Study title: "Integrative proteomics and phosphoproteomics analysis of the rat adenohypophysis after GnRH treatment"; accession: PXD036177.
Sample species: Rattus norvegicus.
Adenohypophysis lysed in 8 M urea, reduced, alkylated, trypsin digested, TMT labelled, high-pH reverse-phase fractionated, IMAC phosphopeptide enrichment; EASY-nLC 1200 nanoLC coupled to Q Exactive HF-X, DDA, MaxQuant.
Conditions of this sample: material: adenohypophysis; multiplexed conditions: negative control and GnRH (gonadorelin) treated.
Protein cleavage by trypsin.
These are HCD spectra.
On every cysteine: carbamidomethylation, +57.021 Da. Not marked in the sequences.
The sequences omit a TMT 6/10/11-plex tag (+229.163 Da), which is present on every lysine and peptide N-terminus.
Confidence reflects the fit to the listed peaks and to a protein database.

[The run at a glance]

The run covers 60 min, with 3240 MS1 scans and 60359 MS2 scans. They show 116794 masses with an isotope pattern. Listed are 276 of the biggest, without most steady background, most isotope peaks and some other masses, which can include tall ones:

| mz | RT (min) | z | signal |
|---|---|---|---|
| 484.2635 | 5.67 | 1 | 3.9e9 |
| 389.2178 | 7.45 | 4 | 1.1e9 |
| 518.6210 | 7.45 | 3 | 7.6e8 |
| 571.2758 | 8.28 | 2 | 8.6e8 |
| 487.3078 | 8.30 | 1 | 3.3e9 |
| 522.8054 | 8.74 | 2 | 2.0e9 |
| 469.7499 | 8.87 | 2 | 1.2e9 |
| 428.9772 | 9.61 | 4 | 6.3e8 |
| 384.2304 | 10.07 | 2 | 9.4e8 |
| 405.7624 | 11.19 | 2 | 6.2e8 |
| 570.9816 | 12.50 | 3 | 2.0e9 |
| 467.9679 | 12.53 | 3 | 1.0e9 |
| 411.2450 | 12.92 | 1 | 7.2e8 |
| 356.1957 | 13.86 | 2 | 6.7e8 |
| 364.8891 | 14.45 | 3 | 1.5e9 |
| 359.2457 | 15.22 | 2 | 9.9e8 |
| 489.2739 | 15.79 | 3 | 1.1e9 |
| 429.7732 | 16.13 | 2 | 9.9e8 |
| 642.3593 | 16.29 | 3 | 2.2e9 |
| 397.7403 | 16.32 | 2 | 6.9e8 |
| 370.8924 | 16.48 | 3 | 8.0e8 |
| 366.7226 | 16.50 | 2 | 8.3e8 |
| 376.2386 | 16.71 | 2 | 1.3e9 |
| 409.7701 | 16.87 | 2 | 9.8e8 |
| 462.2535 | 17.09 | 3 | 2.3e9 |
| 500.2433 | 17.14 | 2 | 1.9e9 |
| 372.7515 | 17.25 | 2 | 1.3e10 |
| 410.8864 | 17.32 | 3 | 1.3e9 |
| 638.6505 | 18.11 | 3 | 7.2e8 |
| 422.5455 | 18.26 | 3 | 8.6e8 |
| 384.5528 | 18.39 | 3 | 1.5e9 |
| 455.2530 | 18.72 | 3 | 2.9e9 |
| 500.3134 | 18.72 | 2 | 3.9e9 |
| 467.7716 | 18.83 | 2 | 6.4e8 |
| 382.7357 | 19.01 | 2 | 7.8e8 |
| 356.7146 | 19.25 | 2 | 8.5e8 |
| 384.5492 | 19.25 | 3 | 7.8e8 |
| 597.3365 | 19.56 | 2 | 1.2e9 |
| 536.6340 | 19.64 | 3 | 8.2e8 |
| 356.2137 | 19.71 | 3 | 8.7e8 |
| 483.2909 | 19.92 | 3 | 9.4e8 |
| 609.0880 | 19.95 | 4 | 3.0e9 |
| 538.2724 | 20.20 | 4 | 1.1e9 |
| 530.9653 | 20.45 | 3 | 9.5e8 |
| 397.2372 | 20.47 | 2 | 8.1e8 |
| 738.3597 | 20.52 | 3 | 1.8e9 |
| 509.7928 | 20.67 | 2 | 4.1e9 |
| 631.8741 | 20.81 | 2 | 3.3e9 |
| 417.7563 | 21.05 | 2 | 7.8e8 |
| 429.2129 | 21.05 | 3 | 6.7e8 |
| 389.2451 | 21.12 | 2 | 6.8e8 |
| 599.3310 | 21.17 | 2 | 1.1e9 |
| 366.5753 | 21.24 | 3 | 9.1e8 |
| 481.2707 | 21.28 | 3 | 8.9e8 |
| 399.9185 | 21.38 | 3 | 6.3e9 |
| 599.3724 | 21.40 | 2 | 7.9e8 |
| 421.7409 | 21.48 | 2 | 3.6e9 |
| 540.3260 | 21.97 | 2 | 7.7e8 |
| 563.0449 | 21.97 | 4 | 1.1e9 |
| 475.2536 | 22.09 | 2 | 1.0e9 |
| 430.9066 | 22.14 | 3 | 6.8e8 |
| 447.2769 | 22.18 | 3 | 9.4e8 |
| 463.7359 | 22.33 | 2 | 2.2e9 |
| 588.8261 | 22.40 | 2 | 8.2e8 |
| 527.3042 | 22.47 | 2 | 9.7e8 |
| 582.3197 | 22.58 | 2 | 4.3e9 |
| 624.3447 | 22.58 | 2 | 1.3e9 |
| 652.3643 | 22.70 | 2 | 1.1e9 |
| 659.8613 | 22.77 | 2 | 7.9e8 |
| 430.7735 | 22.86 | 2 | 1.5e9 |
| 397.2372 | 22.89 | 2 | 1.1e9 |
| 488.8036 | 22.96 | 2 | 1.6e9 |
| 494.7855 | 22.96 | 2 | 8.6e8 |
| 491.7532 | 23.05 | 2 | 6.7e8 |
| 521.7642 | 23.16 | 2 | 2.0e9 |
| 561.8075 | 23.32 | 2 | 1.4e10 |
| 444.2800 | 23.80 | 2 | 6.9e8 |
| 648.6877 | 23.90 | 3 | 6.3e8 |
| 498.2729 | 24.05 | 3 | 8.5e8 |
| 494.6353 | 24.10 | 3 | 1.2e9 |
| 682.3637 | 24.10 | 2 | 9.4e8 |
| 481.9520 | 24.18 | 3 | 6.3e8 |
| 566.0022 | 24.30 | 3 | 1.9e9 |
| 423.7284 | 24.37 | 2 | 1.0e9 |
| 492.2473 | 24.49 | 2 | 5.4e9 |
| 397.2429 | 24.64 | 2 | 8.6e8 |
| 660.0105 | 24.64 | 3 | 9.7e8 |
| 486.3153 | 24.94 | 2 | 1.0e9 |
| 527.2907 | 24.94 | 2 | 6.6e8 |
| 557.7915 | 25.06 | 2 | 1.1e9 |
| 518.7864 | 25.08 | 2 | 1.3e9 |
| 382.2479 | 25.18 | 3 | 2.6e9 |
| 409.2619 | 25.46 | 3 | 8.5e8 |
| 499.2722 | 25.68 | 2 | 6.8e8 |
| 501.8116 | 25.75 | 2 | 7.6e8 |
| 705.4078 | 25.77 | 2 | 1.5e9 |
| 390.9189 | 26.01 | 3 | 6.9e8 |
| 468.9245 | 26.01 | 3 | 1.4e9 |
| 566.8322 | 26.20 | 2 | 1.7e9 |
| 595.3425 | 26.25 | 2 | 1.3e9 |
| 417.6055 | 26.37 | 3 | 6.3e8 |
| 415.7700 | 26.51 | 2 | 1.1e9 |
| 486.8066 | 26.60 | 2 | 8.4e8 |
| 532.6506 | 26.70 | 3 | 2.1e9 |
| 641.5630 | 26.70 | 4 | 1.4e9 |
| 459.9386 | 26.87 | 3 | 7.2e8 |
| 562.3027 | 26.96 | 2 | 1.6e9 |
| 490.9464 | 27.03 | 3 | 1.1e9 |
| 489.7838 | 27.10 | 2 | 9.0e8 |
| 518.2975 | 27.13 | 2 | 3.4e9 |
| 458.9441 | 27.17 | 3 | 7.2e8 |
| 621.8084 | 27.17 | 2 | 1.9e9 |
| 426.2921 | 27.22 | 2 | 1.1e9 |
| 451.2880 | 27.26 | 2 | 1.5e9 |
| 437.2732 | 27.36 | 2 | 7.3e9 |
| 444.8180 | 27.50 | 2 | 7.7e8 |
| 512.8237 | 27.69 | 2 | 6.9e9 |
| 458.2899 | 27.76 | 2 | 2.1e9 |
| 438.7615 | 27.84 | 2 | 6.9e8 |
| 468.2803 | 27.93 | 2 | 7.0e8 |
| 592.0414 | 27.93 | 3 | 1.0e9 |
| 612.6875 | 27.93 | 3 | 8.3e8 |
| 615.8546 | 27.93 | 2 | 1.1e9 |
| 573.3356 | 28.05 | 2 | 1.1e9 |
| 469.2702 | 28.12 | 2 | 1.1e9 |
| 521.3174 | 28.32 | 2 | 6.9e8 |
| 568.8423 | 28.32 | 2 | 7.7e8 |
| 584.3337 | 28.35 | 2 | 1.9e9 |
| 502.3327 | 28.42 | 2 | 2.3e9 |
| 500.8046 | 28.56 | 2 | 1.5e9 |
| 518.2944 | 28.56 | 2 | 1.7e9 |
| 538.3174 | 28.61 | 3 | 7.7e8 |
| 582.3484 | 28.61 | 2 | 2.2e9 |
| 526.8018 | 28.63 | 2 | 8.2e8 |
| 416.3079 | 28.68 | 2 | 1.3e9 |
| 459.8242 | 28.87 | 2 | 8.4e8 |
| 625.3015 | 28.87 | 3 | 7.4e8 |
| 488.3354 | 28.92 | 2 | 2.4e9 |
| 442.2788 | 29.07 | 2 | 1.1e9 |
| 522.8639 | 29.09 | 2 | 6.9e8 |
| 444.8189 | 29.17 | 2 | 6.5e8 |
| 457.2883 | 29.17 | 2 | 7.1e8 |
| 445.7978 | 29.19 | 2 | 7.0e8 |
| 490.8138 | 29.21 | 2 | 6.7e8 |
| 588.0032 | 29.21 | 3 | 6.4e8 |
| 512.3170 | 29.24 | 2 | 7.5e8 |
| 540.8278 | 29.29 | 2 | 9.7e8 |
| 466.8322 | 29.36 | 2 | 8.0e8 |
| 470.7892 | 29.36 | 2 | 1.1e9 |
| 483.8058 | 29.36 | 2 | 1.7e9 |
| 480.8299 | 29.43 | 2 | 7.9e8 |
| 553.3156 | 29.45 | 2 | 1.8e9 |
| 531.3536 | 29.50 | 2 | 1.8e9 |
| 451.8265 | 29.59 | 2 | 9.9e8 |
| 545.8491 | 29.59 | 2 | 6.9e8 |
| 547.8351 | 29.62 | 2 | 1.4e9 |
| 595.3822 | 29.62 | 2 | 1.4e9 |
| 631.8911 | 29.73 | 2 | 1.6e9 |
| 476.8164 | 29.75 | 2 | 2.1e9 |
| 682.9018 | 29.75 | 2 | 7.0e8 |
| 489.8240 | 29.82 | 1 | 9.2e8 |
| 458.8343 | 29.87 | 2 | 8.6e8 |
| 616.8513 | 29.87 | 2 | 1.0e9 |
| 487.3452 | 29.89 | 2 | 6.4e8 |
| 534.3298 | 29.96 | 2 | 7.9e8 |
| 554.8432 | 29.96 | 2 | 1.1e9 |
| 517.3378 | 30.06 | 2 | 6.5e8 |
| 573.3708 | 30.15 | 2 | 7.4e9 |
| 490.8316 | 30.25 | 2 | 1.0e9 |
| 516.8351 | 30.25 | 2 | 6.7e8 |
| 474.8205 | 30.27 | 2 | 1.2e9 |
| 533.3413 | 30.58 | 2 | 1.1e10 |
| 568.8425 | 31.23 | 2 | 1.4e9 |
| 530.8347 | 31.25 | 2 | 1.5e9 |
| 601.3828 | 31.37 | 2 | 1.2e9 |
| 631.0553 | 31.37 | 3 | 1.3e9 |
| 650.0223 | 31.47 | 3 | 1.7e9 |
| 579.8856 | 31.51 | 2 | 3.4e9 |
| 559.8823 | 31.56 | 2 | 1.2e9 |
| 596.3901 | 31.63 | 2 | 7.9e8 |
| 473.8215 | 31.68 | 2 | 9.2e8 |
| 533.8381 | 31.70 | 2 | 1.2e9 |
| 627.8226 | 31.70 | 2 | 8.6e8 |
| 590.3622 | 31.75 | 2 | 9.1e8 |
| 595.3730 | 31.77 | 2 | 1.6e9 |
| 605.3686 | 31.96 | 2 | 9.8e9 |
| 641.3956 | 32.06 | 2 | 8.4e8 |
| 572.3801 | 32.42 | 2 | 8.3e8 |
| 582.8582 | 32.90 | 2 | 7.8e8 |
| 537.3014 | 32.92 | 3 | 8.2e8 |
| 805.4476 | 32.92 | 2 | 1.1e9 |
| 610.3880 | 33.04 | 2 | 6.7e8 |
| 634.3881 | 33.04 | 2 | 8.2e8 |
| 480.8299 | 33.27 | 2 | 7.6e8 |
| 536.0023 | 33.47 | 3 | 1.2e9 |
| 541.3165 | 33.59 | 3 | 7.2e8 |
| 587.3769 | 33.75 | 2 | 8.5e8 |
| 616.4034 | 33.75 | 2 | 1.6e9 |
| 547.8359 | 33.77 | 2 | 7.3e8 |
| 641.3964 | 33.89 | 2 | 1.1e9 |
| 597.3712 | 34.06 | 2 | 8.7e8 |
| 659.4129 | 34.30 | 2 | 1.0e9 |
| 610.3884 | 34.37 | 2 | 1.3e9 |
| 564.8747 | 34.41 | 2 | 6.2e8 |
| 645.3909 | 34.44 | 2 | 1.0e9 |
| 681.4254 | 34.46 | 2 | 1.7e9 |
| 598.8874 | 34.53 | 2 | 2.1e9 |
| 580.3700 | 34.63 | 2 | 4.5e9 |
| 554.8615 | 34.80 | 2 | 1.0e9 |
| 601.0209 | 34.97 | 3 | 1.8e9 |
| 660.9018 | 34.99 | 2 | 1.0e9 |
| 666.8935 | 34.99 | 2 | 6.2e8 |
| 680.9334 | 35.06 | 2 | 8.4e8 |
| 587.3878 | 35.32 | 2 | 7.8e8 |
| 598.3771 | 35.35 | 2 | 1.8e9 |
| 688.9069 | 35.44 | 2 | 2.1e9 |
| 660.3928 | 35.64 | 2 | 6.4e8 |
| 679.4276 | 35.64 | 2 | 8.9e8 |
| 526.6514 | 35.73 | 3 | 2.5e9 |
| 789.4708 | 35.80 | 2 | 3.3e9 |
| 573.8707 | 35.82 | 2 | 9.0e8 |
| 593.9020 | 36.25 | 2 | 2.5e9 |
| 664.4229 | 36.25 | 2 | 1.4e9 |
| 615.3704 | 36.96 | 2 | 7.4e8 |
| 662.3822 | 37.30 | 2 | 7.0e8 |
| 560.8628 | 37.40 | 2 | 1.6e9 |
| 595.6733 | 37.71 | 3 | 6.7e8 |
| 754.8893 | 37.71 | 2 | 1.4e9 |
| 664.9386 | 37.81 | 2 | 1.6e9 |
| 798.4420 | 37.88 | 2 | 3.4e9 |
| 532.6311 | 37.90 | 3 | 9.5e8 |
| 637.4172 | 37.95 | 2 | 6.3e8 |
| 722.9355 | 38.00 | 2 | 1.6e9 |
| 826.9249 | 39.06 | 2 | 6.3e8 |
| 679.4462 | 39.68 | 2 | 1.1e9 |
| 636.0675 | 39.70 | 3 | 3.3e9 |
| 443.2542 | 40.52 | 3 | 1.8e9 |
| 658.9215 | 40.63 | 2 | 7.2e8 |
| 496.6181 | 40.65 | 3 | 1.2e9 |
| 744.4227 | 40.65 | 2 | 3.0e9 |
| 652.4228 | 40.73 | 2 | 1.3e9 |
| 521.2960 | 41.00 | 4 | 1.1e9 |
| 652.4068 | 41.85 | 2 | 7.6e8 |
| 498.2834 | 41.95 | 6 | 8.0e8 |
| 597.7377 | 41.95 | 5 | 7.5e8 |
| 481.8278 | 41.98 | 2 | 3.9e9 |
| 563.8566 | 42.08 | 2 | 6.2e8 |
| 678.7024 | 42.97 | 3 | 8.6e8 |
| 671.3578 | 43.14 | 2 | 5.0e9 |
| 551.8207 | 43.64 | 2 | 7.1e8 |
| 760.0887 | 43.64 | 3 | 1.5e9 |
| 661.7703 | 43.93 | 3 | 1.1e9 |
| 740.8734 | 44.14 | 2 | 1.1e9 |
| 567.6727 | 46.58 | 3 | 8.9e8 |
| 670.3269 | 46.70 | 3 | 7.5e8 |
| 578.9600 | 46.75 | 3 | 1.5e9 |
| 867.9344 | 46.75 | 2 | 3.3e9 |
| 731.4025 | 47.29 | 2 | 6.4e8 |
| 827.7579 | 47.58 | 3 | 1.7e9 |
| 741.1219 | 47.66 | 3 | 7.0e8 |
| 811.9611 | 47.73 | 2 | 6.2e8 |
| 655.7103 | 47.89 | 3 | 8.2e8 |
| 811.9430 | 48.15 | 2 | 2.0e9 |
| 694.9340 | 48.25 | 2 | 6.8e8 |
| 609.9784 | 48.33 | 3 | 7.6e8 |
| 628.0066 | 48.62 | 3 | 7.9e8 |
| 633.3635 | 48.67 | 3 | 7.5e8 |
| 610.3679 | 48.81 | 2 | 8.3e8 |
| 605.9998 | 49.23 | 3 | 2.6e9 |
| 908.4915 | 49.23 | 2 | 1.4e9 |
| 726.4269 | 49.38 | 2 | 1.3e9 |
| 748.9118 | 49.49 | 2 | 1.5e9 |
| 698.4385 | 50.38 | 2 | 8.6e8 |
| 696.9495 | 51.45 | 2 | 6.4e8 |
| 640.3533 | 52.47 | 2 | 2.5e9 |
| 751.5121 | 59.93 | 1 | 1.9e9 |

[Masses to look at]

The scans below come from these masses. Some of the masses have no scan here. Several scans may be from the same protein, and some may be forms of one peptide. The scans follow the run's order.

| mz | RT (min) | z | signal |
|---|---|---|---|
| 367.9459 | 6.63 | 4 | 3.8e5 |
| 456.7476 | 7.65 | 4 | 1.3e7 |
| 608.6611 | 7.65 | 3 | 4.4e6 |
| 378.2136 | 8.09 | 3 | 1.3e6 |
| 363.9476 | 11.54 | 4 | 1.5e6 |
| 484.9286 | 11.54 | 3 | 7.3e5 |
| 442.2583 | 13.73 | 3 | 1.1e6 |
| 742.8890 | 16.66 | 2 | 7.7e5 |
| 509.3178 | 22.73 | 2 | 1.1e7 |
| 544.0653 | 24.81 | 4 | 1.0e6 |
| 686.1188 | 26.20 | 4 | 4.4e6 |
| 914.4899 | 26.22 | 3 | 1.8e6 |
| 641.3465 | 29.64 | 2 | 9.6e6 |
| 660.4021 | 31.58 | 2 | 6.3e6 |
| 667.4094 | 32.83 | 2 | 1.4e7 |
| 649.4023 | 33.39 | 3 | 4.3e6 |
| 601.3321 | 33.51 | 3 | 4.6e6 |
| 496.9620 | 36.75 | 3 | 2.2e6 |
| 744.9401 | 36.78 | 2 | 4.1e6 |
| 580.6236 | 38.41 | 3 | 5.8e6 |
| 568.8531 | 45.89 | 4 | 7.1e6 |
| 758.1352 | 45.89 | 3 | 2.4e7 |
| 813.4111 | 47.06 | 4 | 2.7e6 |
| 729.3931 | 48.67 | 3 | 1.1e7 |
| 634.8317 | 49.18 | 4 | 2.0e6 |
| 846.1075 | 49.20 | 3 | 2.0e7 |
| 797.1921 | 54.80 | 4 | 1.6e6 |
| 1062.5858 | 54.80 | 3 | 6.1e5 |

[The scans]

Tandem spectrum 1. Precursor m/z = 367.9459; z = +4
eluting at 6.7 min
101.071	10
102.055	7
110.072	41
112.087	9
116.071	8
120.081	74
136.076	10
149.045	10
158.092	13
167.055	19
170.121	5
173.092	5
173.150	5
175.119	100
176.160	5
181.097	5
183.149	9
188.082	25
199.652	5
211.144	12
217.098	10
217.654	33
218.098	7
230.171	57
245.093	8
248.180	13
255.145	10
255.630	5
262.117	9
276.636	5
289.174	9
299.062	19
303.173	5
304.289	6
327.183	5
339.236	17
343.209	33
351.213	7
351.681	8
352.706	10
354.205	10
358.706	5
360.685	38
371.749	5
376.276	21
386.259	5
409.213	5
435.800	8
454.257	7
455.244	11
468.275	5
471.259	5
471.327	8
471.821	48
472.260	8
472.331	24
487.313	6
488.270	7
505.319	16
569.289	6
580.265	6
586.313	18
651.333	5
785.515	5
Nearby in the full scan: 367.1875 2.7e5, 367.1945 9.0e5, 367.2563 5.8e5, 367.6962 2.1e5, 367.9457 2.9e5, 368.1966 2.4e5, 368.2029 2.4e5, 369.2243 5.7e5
Shortlist:
  HTHDPM[Oxidation]EK, probability 99%
Assigned peaks: 102.055 [immonium E]; 110.072 [immonium H]; 230.171 [tag ion]; 303.173 [b3^2+]; 339.236 [a1]; 351.681 [b4-18^2+]; 360.685 [b4^2+]; 376.276 [y1]; 409.213 [b5^2+]; 468.275 [b2]; 487.313 [y2-18]; 505.319 [y2]

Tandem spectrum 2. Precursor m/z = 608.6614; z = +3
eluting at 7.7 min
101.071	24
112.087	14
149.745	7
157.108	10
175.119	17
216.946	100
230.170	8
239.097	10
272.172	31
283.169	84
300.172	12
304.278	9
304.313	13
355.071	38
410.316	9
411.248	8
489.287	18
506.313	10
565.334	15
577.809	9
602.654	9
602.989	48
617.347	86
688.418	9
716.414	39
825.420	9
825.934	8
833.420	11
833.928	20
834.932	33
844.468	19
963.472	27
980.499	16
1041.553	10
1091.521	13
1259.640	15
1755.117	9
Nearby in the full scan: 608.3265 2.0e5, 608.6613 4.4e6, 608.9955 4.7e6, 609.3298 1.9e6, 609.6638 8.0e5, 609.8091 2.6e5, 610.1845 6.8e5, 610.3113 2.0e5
Shortlist:
  GTTQVQGGTAEHRPR, probability 99%
Assigned peaks: 101.071 [immonium Q]; 112.087 [immonium R-17]; 157.108 [y1-18]; 175.119 [y1]; 230.170 [tag ion]; 272.172 [y2]; 283.169 [y4^2+]; 411.248 [y3-17]; 489.287 [b3]; 565.334 [y4]; 602.654 [precursor-18^3+]; 602.989 [precursor-17^3+]; 617.347 [b4]; 688.418 [a5]; 716.414 [b5]; 844.468 [b6]; 963.472 [y9-17]; 980.499 [y9]; 1041.553 [b9-18]; 1091.521 [y10-17]; 1259.640 [b11]

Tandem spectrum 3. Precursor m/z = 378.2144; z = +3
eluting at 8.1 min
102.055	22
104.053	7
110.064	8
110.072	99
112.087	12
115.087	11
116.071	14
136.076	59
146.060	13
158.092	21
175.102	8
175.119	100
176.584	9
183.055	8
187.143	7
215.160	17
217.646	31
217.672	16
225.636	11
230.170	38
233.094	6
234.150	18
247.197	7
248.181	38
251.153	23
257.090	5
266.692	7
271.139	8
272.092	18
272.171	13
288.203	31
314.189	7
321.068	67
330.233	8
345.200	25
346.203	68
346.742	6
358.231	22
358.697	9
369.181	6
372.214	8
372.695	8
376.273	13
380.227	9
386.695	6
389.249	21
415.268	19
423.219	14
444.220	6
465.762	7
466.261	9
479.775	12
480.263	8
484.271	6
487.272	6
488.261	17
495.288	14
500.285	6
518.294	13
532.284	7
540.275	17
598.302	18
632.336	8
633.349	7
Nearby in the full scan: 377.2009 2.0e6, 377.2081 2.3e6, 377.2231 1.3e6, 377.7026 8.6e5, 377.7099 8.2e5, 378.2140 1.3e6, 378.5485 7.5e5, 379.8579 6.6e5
Shortlist:
  RDNETLR, probability 98%
Assigned peaks: 102.055 [immonium E]; 112.087 [immonium R-17]; 158.092 [y1-17]; 175.119 [y1]; 230.170 [tag ion]; 251.153 [b2^2+]; 288.203 [y2]; 372.214 [precursor-18^3+]; 372.695 [b4^2+]; 389.249 [y3]; 423.219 [b5^2+]; 484.271 [b2-17]; 500.285 [y4-18]; 518.294 [y4]; 632.336 [y5]

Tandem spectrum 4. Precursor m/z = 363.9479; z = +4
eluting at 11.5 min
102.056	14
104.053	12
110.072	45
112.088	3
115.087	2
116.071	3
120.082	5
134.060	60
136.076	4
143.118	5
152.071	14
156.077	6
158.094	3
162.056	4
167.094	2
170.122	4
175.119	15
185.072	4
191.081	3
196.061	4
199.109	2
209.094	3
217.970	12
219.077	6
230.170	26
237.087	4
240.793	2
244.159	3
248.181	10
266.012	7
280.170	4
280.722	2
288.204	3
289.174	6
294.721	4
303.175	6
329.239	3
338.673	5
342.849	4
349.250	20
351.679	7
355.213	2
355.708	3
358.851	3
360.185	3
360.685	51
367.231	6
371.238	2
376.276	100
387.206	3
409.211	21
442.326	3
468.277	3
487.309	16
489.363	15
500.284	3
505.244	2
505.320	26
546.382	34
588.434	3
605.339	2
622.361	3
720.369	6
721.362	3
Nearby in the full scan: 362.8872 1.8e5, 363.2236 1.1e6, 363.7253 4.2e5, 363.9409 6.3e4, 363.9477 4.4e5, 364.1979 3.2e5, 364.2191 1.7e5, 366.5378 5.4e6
Compared with scan 1, this peptide measures about 15.99 Da lighter. Shared peaks include scan 1's b2, b3^2+, b4^2+, b5^2+, y1 and y2.
Shortlist:
  HTHDPMEK, probability 99%
Assigned peaks: 102.056 [immonium E]; 104.053 [immonium M]; 110.072 [immonium H]; 230.170 [tag ion]; 240.793 [b4^3+]; 244.159 [y2-18^2+]; 303.175 [b3^2+]; 351.679 [b4-18^2+]; 360.685 [b4^2+]; 367.231 [b1]; 376.276 [y1]; 409.211 [b5^2+]; 468.277 [b2]; 487.309 [y2-18]; 505.320 [y2]; 605.339 [b3]; 720.369 [b4]

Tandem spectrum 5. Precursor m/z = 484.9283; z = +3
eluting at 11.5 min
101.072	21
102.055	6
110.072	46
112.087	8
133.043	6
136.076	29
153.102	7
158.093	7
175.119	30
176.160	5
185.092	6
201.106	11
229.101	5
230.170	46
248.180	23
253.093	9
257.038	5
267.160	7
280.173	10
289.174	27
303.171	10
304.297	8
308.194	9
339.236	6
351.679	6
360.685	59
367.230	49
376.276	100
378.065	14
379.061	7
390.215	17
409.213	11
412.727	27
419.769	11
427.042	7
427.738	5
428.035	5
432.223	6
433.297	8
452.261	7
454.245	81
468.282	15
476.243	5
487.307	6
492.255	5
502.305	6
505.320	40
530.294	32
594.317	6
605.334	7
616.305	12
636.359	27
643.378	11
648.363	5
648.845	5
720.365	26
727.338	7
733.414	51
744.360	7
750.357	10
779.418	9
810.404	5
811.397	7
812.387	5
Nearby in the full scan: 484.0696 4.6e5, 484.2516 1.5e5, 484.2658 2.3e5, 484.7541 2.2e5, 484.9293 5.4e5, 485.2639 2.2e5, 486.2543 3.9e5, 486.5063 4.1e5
Same neutral mass as scan 4, in a different charge state and at about the same time. Recurring here: that scan's b2, b3, b3^2+, b4, b4^2+, b5^2+, y1 and y2.
Shortlist:
  HTHDPMEK, probability 99%
Assigned peaks: 102.055 [immonium E]; 110.072 [immonium H]; 201.106 [int. PM-28]; 229.101 [int. PM]; 230.170 [tag ion]; 253.093 [int. HD]; 303.171 [b3^2+]; 339.236 [a1]; 351.679 [b4-18^2+]; 360.685 [b4^2+]; 367.230 [b1]; 376.276 [y1]; 409.213 [b5^2+]; 468.282 [b2]; 487.307 [y2-18]; 505.320 [y2]; 605.334 [b3]; 636.359 [y3]; 720.365 [b4]; 733.414 [y4]

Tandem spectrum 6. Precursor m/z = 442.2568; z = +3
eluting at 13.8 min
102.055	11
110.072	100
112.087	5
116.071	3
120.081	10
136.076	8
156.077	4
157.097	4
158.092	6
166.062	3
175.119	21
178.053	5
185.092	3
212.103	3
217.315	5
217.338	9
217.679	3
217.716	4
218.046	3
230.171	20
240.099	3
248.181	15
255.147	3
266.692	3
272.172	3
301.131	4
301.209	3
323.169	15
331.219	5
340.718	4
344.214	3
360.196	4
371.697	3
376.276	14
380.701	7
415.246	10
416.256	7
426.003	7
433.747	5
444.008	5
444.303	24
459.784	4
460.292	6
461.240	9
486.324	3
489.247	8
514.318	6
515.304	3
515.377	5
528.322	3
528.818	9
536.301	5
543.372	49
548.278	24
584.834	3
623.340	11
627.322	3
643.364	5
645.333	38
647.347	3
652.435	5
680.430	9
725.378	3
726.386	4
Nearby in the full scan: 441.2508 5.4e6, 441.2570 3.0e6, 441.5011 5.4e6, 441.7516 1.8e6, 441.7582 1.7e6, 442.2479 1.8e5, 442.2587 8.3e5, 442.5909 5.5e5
Shortlist:
  TLVHPSTGQR, probability 99%
Assigned peaks: 110.072 [immonium H]; 112.087 [immonium R-17]; 157.097 [int. PS-28]; 158.092 [y1-17]; 175.119 [y1]; 185.092 [int. PS]; 230.171 [tag ion]; 323.169 [y6^2+]; 331.219 [b1]; 340.718 [b4^2+]; 360.196 [y3]; 444.303 [b2]; 515.377 [a3]; 543.372 [b3]; 548.278 [y5]; 627.322 [y6-18]; 645.333 [y6]; 652.435 [a4]; 680.430 [b4]

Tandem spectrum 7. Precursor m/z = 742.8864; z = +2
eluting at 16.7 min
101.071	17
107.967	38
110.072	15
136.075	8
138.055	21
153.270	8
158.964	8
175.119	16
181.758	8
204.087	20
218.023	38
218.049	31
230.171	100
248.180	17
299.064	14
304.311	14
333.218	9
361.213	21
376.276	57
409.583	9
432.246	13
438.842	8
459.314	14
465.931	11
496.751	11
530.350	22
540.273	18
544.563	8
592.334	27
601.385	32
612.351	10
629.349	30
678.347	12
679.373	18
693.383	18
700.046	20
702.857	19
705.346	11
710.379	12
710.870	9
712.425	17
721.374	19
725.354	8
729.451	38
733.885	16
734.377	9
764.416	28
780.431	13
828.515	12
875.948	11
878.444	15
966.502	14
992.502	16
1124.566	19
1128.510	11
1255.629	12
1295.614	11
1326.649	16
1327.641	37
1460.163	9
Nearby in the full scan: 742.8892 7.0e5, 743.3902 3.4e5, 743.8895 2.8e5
Shortlist:
  MASGETSSEK, probability 99%
Assigned peaks: 230.171 [tag ion]; 333.218 [a1]; 361.213 [b1]; 376.276 [y1]; 432.246 [b2]; 679.373 [y4]; 705.346 [b5]; 733.885 [precursor-18^2+]; 734.377 [precursor-17^2+]; 780.431 [y5]; 966.502 [y7]; 1124.566 [y9]

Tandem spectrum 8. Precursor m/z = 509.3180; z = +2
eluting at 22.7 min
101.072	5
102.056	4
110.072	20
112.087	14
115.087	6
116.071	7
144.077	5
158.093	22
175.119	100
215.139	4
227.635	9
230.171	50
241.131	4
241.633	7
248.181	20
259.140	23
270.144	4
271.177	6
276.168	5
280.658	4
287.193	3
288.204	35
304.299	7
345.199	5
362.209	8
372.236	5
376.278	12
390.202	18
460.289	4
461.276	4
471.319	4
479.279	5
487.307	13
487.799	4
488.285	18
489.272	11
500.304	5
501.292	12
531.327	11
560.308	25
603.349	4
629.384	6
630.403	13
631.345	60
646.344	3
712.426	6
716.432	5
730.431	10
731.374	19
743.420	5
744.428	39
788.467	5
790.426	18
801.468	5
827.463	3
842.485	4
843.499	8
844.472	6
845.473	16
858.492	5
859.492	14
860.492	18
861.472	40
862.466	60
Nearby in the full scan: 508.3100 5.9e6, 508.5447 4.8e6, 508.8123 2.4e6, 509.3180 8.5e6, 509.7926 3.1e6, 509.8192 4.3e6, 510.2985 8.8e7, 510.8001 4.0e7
Shortlist:
  GLAGTTIR, probability 50%
  LQGTTIR, probability 30%
  something else, probability 20%
Assigned peaks, assuming the first: 112.087 [immonium R-17]; 158.093 [y1-17]; 175.119 [y1]; 230.171 [tag ion]; 271.177 [y2-17]; 287.193 [b1]; 288.204 [y2]; 471.319 [b3]; 629.384 [b5]; 712.426 [b6-18]; 730.431 [b6]

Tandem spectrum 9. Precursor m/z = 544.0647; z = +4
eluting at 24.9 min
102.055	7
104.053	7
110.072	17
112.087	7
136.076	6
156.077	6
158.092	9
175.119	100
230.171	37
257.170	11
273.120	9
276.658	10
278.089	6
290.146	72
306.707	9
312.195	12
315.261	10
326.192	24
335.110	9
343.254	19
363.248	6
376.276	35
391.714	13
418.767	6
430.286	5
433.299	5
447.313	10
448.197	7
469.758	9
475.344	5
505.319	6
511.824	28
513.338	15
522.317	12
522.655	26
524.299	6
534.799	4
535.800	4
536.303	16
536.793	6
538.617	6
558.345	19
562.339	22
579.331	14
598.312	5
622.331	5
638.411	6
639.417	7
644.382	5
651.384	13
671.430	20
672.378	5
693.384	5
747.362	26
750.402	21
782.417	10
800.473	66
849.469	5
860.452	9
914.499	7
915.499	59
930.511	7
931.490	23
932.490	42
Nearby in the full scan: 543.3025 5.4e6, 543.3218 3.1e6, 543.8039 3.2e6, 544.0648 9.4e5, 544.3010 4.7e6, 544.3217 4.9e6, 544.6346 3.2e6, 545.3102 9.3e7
Shortlist:
  EGSKPAEPIETEAK, probability 60%
  something else, probability 40%
Assigned peaks: 102.055 [immonium E]; 230.171 [tag ion]; 376.276 [y1]; 430.286 [y2-17]; 447.313 [y2]; 558.345 [y3-18]; 579.331 [b7^2+]

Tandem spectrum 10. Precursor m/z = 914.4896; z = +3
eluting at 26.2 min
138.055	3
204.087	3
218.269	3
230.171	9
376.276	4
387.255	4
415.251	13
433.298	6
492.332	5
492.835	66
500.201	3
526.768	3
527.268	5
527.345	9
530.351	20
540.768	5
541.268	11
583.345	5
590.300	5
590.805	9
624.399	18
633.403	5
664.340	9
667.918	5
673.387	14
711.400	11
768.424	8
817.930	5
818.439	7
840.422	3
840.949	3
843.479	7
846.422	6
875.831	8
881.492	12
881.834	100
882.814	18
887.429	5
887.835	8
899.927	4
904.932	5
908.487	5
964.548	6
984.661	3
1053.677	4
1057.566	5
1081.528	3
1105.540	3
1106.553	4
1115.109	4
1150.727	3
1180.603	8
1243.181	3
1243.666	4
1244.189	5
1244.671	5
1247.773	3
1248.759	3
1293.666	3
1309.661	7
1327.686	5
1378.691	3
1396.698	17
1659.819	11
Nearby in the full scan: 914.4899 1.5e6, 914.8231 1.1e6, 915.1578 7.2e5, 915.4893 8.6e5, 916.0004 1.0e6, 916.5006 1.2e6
Shortlist:
  GQPAQGPVSEESPPS[Phospho]PKPGK, probability 99%
Assigned peaks: 230.171 [tag ion]; 376.276 [y1]; 387.255 [a2]; 415.251 [b2]; 433.298 [y2]; 492.835 [y5^2+]; 527.345 [y6-98^2+]; 530.351 [y3]; 583.345 [b4]; 624.399 [y8-98^2+]; 667.918 [y9-98^2+]; 673.387 [y8^2+]; 711.400 [b5]; 768.424 [b6]; 881.834 [precursor-98^3+]; 908.487 [precursor-18^3+]; 964.548 [b8]; 984.661 [y5]; 1053.677 [y6-98]; 1057.566 [b17-98^2+]; 1106.553 [b17^2+]; 1150.727 [y7-98]; 1309.661 [b11]; 1378.691 [b12-18]; 1396.698 [b12]; 1659.819 [b15-98]

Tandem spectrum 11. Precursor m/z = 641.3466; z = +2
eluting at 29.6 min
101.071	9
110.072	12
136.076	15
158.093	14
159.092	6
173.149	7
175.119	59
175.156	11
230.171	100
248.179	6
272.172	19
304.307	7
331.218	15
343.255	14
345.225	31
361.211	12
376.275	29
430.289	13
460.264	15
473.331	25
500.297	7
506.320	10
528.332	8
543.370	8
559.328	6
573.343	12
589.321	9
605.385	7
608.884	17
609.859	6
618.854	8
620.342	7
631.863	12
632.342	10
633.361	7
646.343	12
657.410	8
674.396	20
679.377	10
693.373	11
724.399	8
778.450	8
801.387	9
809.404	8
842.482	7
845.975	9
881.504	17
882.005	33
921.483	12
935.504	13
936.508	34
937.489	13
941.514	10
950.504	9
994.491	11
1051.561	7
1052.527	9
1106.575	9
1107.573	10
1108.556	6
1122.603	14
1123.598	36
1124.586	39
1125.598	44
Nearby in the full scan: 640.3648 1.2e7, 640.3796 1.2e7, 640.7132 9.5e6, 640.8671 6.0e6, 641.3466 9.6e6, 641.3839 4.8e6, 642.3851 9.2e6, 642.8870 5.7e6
Shortlist:
  MVEGYQGLR, probability 99%
Assigned peaks: 101.071 [immonium Q]; 136.076 [immonium Y]; 158.093 [y1-17]; 175.119 [y1]; 230.171 [tag ion]; 345.225 [y3]; 361.211 [b1]; 589.321 [b3]; 632.342 [precursor-18^2+]; 646.343 [b4]; 693.373 [y6]; 809.404 [b5]; 921.483 [y8]; 994.491 [b7]; 1107.573 [b8]

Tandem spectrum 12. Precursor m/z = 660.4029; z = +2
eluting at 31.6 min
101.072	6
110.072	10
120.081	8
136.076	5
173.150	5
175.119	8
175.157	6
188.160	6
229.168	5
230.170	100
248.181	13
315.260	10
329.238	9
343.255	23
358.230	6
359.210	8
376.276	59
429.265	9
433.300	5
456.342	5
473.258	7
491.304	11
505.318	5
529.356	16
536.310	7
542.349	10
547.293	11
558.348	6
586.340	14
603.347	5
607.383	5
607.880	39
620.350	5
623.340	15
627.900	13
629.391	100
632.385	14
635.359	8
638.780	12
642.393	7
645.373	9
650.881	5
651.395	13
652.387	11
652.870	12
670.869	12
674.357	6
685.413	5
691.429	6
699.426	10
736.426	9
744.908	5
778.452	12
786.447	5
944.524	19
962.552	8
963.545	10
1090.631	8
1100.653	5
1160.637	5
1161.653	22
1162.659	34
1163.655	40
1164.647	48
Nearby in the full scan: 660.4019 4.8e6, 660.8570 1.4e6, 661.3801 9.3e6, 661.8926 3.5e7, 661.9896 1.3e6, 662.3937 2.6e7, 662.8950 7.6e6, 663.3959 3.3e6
Shortlist:
  GAALSSLDK, probability 99%
Assigned peaks: 230.170 [tag ion]; 358.230 [b2]; 376.276 [y1]; 429.265 [b3]; 491.304 [y2]; 542.349 [b4]; 629.391 [b5]; 651.395 [precursor-18^2+]; 691.429 [y4]; 778.452 [y5]; 944.524 [b8]

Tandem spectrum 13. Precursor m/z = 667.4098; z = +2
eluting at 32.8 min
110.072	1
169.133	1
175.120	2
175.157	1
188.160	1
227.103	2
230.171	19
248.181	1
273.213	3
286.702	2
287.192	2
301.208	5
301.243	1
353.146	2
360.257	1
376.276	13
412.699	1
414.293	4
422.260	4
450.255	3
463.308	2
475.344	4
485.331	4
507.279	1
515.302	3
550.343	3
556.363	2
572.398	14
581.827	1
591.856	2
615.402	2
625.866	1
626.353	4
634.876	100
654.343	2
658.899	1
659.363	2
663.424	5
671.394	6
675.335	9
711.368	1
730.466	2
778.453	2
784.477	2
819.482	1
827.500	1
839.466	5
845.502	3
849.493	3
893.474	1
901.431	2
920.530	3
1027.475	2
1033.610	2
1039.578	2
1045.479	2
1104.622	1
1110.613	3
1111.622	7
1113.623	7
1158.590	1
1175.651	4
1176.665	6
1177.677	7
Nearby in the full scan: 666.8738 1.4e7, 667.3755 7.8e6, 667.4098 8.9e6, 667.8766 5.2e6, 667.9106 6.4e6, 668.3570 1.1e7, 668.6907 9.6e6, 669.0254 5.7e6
Shortlist:
  ALAADISSK, probability 99%
Assigned peaks: 230.171 [tag ion]; 273.213 [a1]; 301.208 [b1]; 376.276 [y1]; 414.293 [b2]; 463.308 [y2]; 485.331 [b3]; 550.343 [y3]; 556.363 [b4]; 658.899 [precursor-17^2+]; 663.424 [y4]; 671.394 [b5]; 778.453 [y5]; 784.477 [b6]; 849.493 [y6]; 920.530 [y7]; 1033.610 [y8]

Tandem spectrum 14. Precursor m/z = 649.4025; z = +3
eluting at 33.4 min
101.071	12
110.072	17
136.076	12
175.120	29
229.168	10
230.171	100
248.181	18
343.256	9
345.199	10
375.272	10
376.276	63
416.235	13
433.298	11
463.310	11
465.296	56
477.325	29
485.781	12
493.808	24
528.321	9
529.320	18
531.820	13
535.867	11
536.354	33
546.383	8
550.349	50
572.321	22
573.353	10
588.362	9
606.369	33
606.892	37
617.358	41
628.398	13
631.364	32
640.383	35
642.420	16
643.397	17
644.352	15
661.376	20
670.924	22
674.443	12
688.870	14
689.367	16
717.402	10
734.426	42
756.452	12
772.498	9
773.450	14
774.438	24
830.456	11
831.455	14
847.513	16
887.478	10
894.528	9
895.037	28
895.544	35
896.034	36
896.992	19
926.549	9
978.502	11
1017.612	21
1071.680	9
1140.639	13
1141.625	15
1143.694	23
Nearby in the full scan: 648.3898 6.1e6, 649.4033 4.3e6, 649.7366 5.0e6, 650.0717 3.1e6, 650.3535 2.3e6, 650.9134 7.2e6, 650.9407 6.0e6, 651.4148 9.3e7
Shortlist:
  KQVDGLIQETK, probability 99%
Assigned peaks: 101.071 [immonium Q]; 230.171 [tag ion]; 376.276 [y1]; 465.296 [b4^2+]; 477.325 [y2]; 493.808 [b5^2+]; 550.349 [b6^2+]; 588.362 [y3-18]; 606.369 [y3]; 606.892 [b7^2+]; 643.397 [precursor-18^3+]; 670.924 [b8^2+]; 717.402 [y4-17]; 734.426 [y4]; 847.513 [y5]; 1017.612 [y7]

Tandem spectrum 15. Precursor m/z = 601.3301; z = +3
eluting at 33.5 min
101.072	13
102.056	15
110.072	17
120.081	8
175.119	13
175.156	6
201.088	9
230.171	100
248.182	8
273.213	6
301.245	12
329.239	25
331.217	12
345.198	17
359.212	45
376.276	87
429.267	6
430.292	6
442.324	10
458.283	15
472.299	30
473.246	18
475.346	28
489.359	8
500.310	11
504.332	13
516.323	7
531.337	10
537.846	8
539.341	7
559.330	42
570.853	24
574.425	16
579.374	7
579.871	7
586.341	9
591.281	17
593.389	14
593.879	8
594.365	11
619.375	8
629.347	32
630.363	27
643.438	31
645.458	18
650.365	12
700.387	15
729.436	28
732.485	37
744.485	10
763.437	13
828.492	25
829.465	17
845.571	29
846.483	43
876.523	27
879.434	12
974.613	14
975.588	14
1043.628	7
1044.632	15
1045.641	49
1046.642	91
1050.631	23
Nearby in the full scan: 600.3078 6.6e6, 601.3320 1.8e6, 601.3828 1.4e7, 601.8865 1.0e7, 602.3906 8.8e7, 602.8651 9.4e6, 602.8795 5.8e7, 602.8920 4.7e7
Shortlist:
  AQAEAQQPVFNTLR, probability 90%
Assigned peaks: 101.072 [immonium Q]; 102.056 [immonium E]; 120.081 [immonium F]; 175.119 [y1]; 230.171 [tag ion]; 273.213 [a1]; 429.267 [b2]; 500.310 [b3]; 629.347 [b4]; 650.365 [y5]; 700.387 [b5]; 829.465 [y7-17]; 846.483 [y7]

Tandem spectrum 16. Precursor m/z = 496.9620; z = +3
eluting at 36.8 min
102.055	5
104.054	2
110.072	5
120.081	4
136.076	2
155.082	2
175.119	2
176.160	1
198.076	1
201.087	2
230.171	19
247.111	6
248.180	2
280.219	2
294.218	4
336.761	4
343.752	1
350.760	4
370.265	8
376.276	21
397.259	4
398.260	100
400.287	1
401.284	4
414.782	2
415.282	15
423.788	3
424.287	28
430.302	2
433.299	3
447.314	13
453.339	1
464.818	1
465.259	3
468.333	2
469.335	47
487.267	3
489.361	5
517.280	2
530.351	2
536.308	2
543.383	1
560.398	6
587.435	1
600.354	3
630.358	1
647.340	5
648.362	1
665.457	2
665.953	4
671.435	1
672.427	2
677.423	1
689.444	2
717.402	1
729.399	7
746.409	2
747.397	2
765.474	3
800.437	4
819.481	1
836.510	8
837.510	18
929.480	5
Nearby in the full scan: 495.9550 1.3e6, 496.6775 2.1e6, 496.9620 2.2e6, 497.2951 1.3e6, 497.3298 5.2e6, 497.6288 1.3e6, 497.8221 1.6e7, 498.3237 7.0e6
Shortlist:
  QELEAELAK, probability 99%
Assigned peaks: 102.055 [immonium E]; 230.171 [tag ion]; 376.276 [y1]; 447.314 [y2]; 487.267 [b2]; 560.398 [y3]; 600.354 [b3]; 671.435 [y4-18]; 689.444 [y4]; 729.399 [b4]; 800.437 [b5]; 929.480 [b6]

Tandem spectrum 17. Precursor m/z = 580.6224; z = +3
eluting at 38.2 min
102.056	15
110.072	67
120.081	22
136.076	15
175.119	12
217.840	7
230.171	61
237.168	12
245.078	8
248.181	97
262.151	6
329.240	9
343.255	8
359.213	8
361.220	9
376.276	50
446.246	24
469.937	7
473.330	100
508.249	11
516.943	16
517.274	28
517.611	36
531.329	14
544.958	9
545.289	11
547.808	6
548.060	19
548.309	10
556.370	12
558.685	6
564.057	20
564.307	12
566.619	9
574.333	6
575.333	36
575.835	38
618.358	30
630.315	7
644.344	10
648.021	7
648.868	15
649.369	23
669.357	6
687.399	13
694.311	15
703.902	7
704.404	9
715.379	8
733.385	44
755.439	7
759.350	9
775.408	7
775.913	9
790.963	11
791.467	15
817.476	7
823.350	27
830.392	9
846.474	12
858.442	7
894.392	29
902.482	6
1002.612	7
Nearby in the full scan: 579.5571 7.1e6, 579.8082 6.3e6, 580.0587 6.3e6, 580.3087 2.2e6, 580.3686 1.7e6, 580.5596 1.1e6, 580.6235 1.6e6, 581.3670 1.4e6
Shortlist:
  MM[Oxidation]ADEALDSGLVSR, probability 55%
  M[Oxidation]MADEALDSGLVSR, probability 45%
Assigned peaks, assuming the first: 102.056 [immonium E]; 175.119 [y1]; 230.171 [tag ion]; 262.151 [y2]; 361.220 [y3]; 508.249 [b2]; 531.329 [y5]; 618.358 [y6]; 630.315 [b4-64]; 694.311 [b4]; 715.379 [y7-18]; 733.385 [y7]; 759.350 [b5-64]; 823.350 [b5]; 830.392 [b6-64]; 846.474 [y8]; 894.392 [b6]

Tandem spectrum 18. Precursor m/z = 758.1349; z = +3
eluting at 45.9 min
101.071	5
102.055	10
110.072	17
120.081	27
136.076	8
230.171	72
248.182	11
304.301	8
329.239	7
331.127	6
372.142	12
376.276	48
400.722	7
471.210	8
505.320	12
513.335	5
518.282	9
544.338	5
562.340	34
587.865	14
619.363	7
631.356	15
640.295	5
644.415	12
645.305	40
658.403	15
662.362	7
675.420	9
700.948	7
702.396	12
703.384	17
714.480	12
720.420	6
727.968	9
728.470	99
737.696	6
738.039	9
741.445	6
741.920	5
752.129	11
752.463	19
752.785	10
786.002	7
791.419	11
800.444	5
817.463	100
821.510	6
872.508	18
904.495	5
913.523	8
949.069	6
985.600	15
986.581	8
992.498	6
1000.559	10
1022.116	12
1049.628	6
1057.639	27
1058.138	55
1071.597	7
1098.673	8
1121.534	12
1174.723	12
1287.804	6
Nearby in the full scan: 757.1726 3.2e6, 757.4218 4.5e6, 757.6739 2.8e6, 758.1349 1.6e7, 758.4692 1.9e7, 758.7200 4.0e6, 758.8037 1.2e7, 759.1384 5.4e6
Shortlist:
  GGSSIAGLLLKPTNEK, probability 99%
Assigned peaks: 102.055 [immonium E]; 230.171 [tag ion]; 376.276 [y1]; 400.722 [y5-17^2+]; 505.320 [y2]; 518.282 [b4]; 587.865 [y6^2+]; 619.363 [y3]; 631.356 [b5]; 700.948 [y8^2+]; 702.396 [b6]; 703.384 [y4-17]; 728.470 [b11^2+]; 752.129 [precursor-18^3+]; 752.463 [precursor-17^3+]; 786.002 [y10^2+]; 800.444 [y5-17]; 817.463 [y5]; 872.508 [b8]; 949.069 [b15^2+]; 985.600 [b9]; 1098.673 [b10]; 1174.723 [y6]; 1287.804 [y7]

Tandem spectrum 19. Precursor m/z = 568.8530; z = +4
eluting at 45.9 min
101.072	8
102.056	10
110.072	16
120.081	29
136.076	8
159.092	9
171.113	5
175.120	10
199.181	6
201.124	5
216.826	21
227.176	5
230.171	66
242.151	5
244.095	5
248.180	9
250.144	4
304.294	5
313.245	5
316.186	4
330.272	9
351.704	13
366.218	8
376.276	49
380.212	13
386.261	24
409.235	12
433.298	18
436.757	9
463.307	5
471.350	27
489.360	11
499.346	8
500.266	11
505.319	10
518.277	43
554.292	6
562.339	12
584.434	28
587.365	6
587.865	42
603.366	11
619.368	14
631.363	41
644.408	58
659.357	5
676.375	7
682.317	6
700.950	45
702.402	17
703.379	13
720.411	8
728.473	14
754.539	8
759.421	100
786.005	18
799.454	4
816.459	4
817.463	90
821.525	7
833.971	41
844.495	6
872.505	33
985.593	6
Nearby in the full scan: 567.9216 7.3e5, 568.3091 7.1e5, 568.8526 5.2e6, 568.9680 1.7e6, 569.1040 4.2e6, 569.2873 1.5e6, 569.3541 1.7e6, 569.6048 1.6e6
Same neutral mass as scan 18, at another charge and at about the same time. The peaks in common include that scan's b11^2+, y1, y2, y3, y5, y6^2+, y8^2+ and y10^2+.
Shortlist:
  GGSSIAGLLLKPTNEK, probability 99%
Assigned peaks: 102.056 [immonium E]; 171.113 [int. GL]; 199.181 [int. LL-28]; 201.124 [int. SI]; 227.176 [int. LL]; 230.171 [tag ion]; 242.151 [int. IAG]; 244.095 [int. NE]; 351.704 [y4-18^2+]; 376.276 [y1]; 409.235 [y5^2+]; 471.350 [int. LK]; 500.266 [b4-18]; 505.319 [y2]; 518.277 [b4]; 584.434 [int. LLK]; 587.865 [y6^2+]; 603.366 [a5]; 619.368 [y3]; 631.363 [b5]; 644.408 [y7^2+]; 700.950 [y8^2+]; 702.402 [b6]; 703.379 [y4-17]; 720.411 [y4]; 728.473 [b11^2+]; 759.421 [b7]; 786.005 [y10^2+]; 799.454 [y5-18]; 817.463 [y5]; 821.525 [y11^2+]; 872.505 [b8]; 985.593 [b9]

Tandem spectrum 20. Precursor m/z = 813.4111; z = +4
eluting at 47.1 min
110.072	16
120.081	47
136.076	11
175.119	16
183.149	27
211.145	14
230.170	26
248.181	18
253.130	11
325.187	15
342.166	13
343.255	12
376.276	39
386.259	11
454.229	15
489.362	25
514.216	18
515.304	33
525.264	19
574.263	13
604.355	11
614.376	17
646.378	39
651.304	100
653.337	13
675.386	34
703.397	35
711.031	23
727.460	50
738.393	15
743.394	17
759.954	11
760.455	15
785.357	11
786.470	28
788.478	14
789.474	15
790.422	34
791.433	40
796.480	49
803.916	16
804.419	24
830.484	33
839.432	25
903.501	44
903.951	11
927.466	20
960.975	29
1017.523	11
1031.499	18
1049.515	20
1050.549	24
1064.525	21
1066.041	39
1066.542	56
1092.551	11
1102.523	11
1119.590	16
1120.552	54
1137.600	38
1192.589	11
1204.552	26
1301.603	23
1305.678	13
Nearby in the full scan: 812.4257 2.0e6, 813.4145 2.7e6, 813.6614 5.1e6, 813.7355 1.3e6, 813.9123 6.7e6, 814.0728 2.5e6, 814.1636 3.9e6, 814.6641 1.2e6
Shortlist:
  VGPYGSGDSAPLNEAMAVLQHHDAVTGTAR, probability 99%
Assigned peaks: 110.072 [immonium H]; 136.076 [immonium Y]; 175.119 [y1]; 230.170 [tag ion]; 325.187 [int. PLN]; 386.259 [b2]; 454.229 [int. PLNE]; 646.378 [b4]; 653.337 [y12^2+]; 675.386 [y7]; 703.397 [b5]; 711.031 [y20^3+]; 738.393 [y14^2+]; 790.422 [b6]; 803.916 [y15^2+]; 804.419 [y15^2+ iso1]; 839.432 [y16^2+]; 903.951 [y17^2+]; 927.466 [y9]; 960.975 [y18^2+]; 1017.523 [y19^2+]; 1031.499 [b9-18]; 1049.515 [b9]; 1064.525 [y10]; 1066.041 [y20^2+]; 1066.542 [y20^2+ iso1]; 1092.551 [y21-18^2+]; 1120.552 [b10]; 1192.589 [y11]; 1305.678 [y12]

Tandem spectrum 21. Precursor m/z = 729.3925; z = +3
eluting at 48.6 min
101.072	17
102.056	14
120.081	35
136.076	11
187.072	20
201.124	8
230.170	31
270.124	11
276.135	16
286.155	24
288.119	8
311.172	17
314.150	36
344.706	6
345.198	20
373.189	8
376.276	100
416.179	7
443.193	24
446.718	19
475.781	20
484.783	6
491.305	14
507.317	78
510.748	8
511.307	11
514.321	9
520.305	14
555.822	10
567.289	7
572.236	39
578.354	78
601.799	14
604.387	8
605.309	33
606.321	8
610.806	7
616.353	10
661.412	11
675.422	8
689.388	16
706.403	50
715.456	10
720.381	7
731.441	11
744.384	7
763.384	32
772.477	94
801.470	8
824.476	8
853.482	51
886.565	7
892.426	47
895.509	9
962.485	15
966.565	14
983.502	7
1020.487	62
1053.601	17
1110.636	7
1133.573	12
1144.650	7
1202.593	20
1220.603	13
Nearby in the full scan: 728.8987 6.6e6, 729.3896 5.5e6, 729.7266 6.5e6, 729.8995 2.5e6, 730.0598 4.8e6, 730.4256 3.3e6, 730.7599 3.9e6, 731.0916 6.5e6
Shortlist:
  DPYTGEQISLFQAMK, probability 99%
Assigned peaks: 101.072 [immonium Q]; 102.056 [immonium E]; 120.081 [immonium F]; 136.076 [immonium Y]; 187.072 [int. GE]; 201.124 [int. IS]; 230.170 [tag ion]; 276.135 [int. FQ]; 288.119 [int. TGE]; 345.198 [b1]; 376.276 [y1]; 416.179 [int. TGEQ]; 507.317 [y2]; 578.354 [y3]; 605.309 [b3]; 689.388 [y4-17]; 763.384 [b5]; 853.482 [y5]; 892.426 [b6]; 966.565 [y6]; 1020.487 [b7]; 1053.601 [y7]; 1133.573 [b8]; 1202.593 [b9-18]; 1220.603 [b9]

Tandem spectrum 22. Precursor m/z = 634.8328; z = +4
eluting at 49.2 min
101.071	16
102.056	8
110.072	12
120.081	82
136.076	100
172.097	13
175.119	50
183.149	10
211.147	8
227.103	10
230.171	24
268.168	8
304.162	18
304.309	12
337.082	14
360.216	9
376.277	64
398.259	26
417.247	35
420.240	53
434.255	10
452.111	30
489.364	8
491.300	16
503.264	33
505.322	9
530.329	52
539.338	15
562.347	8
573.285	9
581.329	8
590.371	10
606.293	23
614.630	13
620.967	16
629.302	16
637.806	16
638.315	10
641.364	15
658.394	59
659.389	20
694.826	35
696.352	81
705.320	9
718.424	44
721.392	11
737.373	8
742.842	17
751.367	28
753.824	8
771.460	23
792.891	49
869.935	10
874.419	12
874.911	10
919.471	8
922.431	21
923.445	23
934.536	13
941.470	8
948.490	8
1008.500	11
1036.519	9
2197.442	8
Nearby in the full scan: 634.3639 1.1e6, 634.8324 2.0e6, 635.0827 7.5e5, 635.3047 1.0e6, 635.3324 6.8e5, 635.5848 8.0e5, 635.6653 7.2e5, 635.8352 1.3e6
Shortlist:
  GFFDPNTHENLTYLQLLER, probability 99%
Assigned peaks: 101.071 [immonium Q]; 102.056 [immonium E]; 110.072 [immonium H]; 120.081 [immonium F]; 136.076 [immonium Y]; 175.119 [y1]; 230.171 [tag ion]; 304.162 [y2]; 417.247 [y3]; 434.255 [b2]; 530.329 [y4]; 573.285 [b8^2+]; 581.329 [b3]; 637.806 [b9^2+]; 641.364 [y5-17]; 658.394 [y5]; 694.826 [b10^2+]; 696.352 [b4]; 751.367 [b11^2+]; 792.891 [b12-18^2+]; 874.419 [b13-18^2+]; 874.911 [b13-17^2+]; 934.536 [y7]; 1008.500 [b7]

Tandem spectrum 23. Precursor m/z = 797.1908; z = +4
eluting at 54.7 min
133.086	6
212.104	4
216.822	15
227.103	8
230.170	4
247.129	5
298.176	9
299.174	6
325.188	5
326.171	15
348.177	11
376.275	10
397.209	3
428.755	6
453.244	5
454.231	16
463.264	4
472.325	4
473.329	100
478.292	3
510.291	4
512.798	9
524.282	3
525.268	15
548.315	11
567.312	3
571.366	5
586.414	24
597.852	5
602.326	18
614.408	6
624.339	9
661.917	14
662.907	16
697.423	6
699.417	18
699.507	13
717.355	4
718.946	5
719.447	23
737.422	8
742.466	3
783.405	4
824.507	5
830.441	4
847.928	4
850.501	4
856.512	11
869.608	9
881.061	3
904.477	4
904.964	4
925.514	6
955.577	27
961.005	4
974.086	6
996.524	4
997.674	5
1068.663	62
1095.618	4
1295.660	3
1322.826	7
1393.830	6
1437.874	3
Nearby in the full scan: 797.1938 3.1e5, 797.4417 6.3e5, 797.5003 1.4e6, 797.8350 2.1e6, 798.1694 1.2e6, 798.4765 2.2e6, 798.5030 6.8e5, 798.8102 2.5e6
Shortlist:
  DLLQPEVAVALLEAQAGTGHIIDPATSAR, probability 90%
Assigned peaks: 230.170 [tag ion]; 463.264 [y9-18^2+]; 571.366 [b3]; 602.326 [y6]; 699.417 [b4]; 717.355 [y7]; 783.405 [y16^2+]; 830.441 [y8]; 847.928 [y17^2+]; 904.477 [y18^2+]; 925.514 [b6]; 961.005 [y19^2+]; 996.524 [y20^2+]; 1095.618 [b8]; 1295.660 [y13]

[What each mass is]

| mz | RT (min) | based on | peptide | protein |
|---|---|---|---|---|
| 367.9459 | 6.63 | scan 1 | HTHDPM[Oxidation]EK | Vav3 |
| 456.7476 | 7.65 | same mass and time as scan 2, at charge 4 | GTTQVQGGTAEHRPR | Tanc1 |
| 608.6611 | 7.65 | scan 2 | GTTQVQGGTAEHRPR | Tanc1 |
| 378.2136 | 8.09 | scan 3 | RDNETLR | Vav3 |
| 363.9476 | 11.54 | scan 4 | HTHDPMEK | Vav3 |
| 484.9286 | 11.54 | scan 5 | HTHDPMEK | Vav3 |
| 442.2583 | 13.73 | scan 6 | TLVHPSTGQR | a variant or close relative of Plec |
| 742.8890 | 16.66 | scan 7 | MASGETSSEK | Washc2 |
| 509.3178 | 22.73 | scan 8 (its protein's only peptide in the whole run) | GLAGTTIR (only a guess) | Amer2, if the peptide is right (rests on one peptide) |
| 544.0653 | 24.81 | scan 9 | EGSKPAEPIETEAK (uncertain) | Tanc1, if the peptide is right |
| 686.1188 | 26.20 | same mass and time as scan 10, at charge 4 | GQPAQGPVSEESPPS[Phospho]PKPGK | Washc2 |
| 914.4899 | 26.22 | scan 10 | GQPAQGPVSEESPPS[Phospho]PKPGK | Washc2 |
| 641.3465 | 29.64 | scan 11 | MVEGYQGLR | Plec |
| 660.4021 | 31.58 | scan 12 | GAALSSLDK | Tanc1 |
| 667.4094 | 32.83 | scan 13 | ALAADISSK | Ech1 |
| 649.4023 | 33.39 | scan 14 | KQVDGLIQETK | Washc2 |
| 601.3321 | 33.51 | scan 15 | AQAEAQQPVFNTLR | Plec |
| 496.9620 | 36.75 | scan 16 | QELEAELAK | Plec |
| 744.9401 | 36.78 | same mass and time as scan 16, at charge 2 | QELEAELAK | Plec |
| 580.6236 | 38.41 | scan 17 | MM[Oxidation]ADEALDSGLVSR (site uncertain) | Ech1 |
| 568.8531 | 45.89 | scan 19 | GGSSIAGLLLKPTNEK | Plec |
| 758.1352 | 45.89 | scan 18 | GGSSIAGLLLKPTNEK | Plec |
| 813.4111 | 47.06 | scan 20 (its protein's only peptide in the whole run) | VGPYGSGDSAPLNEAMAVLQHHDAVTGTAR | Man2b1 (rests on one peptide) |
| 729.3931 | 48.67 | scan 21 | DPYTGEQISLFQAMK | Plec |
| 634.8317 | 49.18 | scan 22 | GFFDPNTHENLTYLQLLER | Plec |
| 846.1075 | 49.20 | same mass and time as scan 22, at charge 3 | GFFDPNTHENLTYLQLLER | Plec |
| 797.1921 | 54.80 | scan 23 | DLLQPEVAVALLEAQAGTGHIIDPATSAR | Plec |
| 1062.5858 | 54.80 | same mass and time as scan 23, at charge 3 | DLLQPEVAVALLEAQAGTGHIIDPATSAR | Plec |

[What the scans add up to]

- Scans 1, 3, 4 and 5: 2 peptides of Vav guanine nucleotide exchange factor 3 (Vav3, F1LWB1). These scans cover residues 344-351 and 373-379 of its 875 residues.
- Scans 2 and 12: 2 peptides of Protein TANC1 (Tanc1, Q6F6B3). These scans cover residues 1158-1166 and 1695-1709 of its 1849 residues. Scan 9 may belong here too.
- Scans 6, 11, 15, 16, 18, 19, 21, 22 and 23: 8 peptides of Plectin (Plec, P30427) or of its close relatives.
- Scans 7, 10 and 14: 3 peptides of WASH complex subunit 2 (Washc2, Q80X08). These scans cover residues 62-72, 373-392 and 1075-1084 of its 1328 residues.
- Scans 13 and 17: 2 peptides of Delta(3,5)-Delta(2,4)-dienoyl-CoA isomerase, mitochondrial (Ech1, Q62651). These scans cover residues 231-244 and 258-266 of its 327 residues.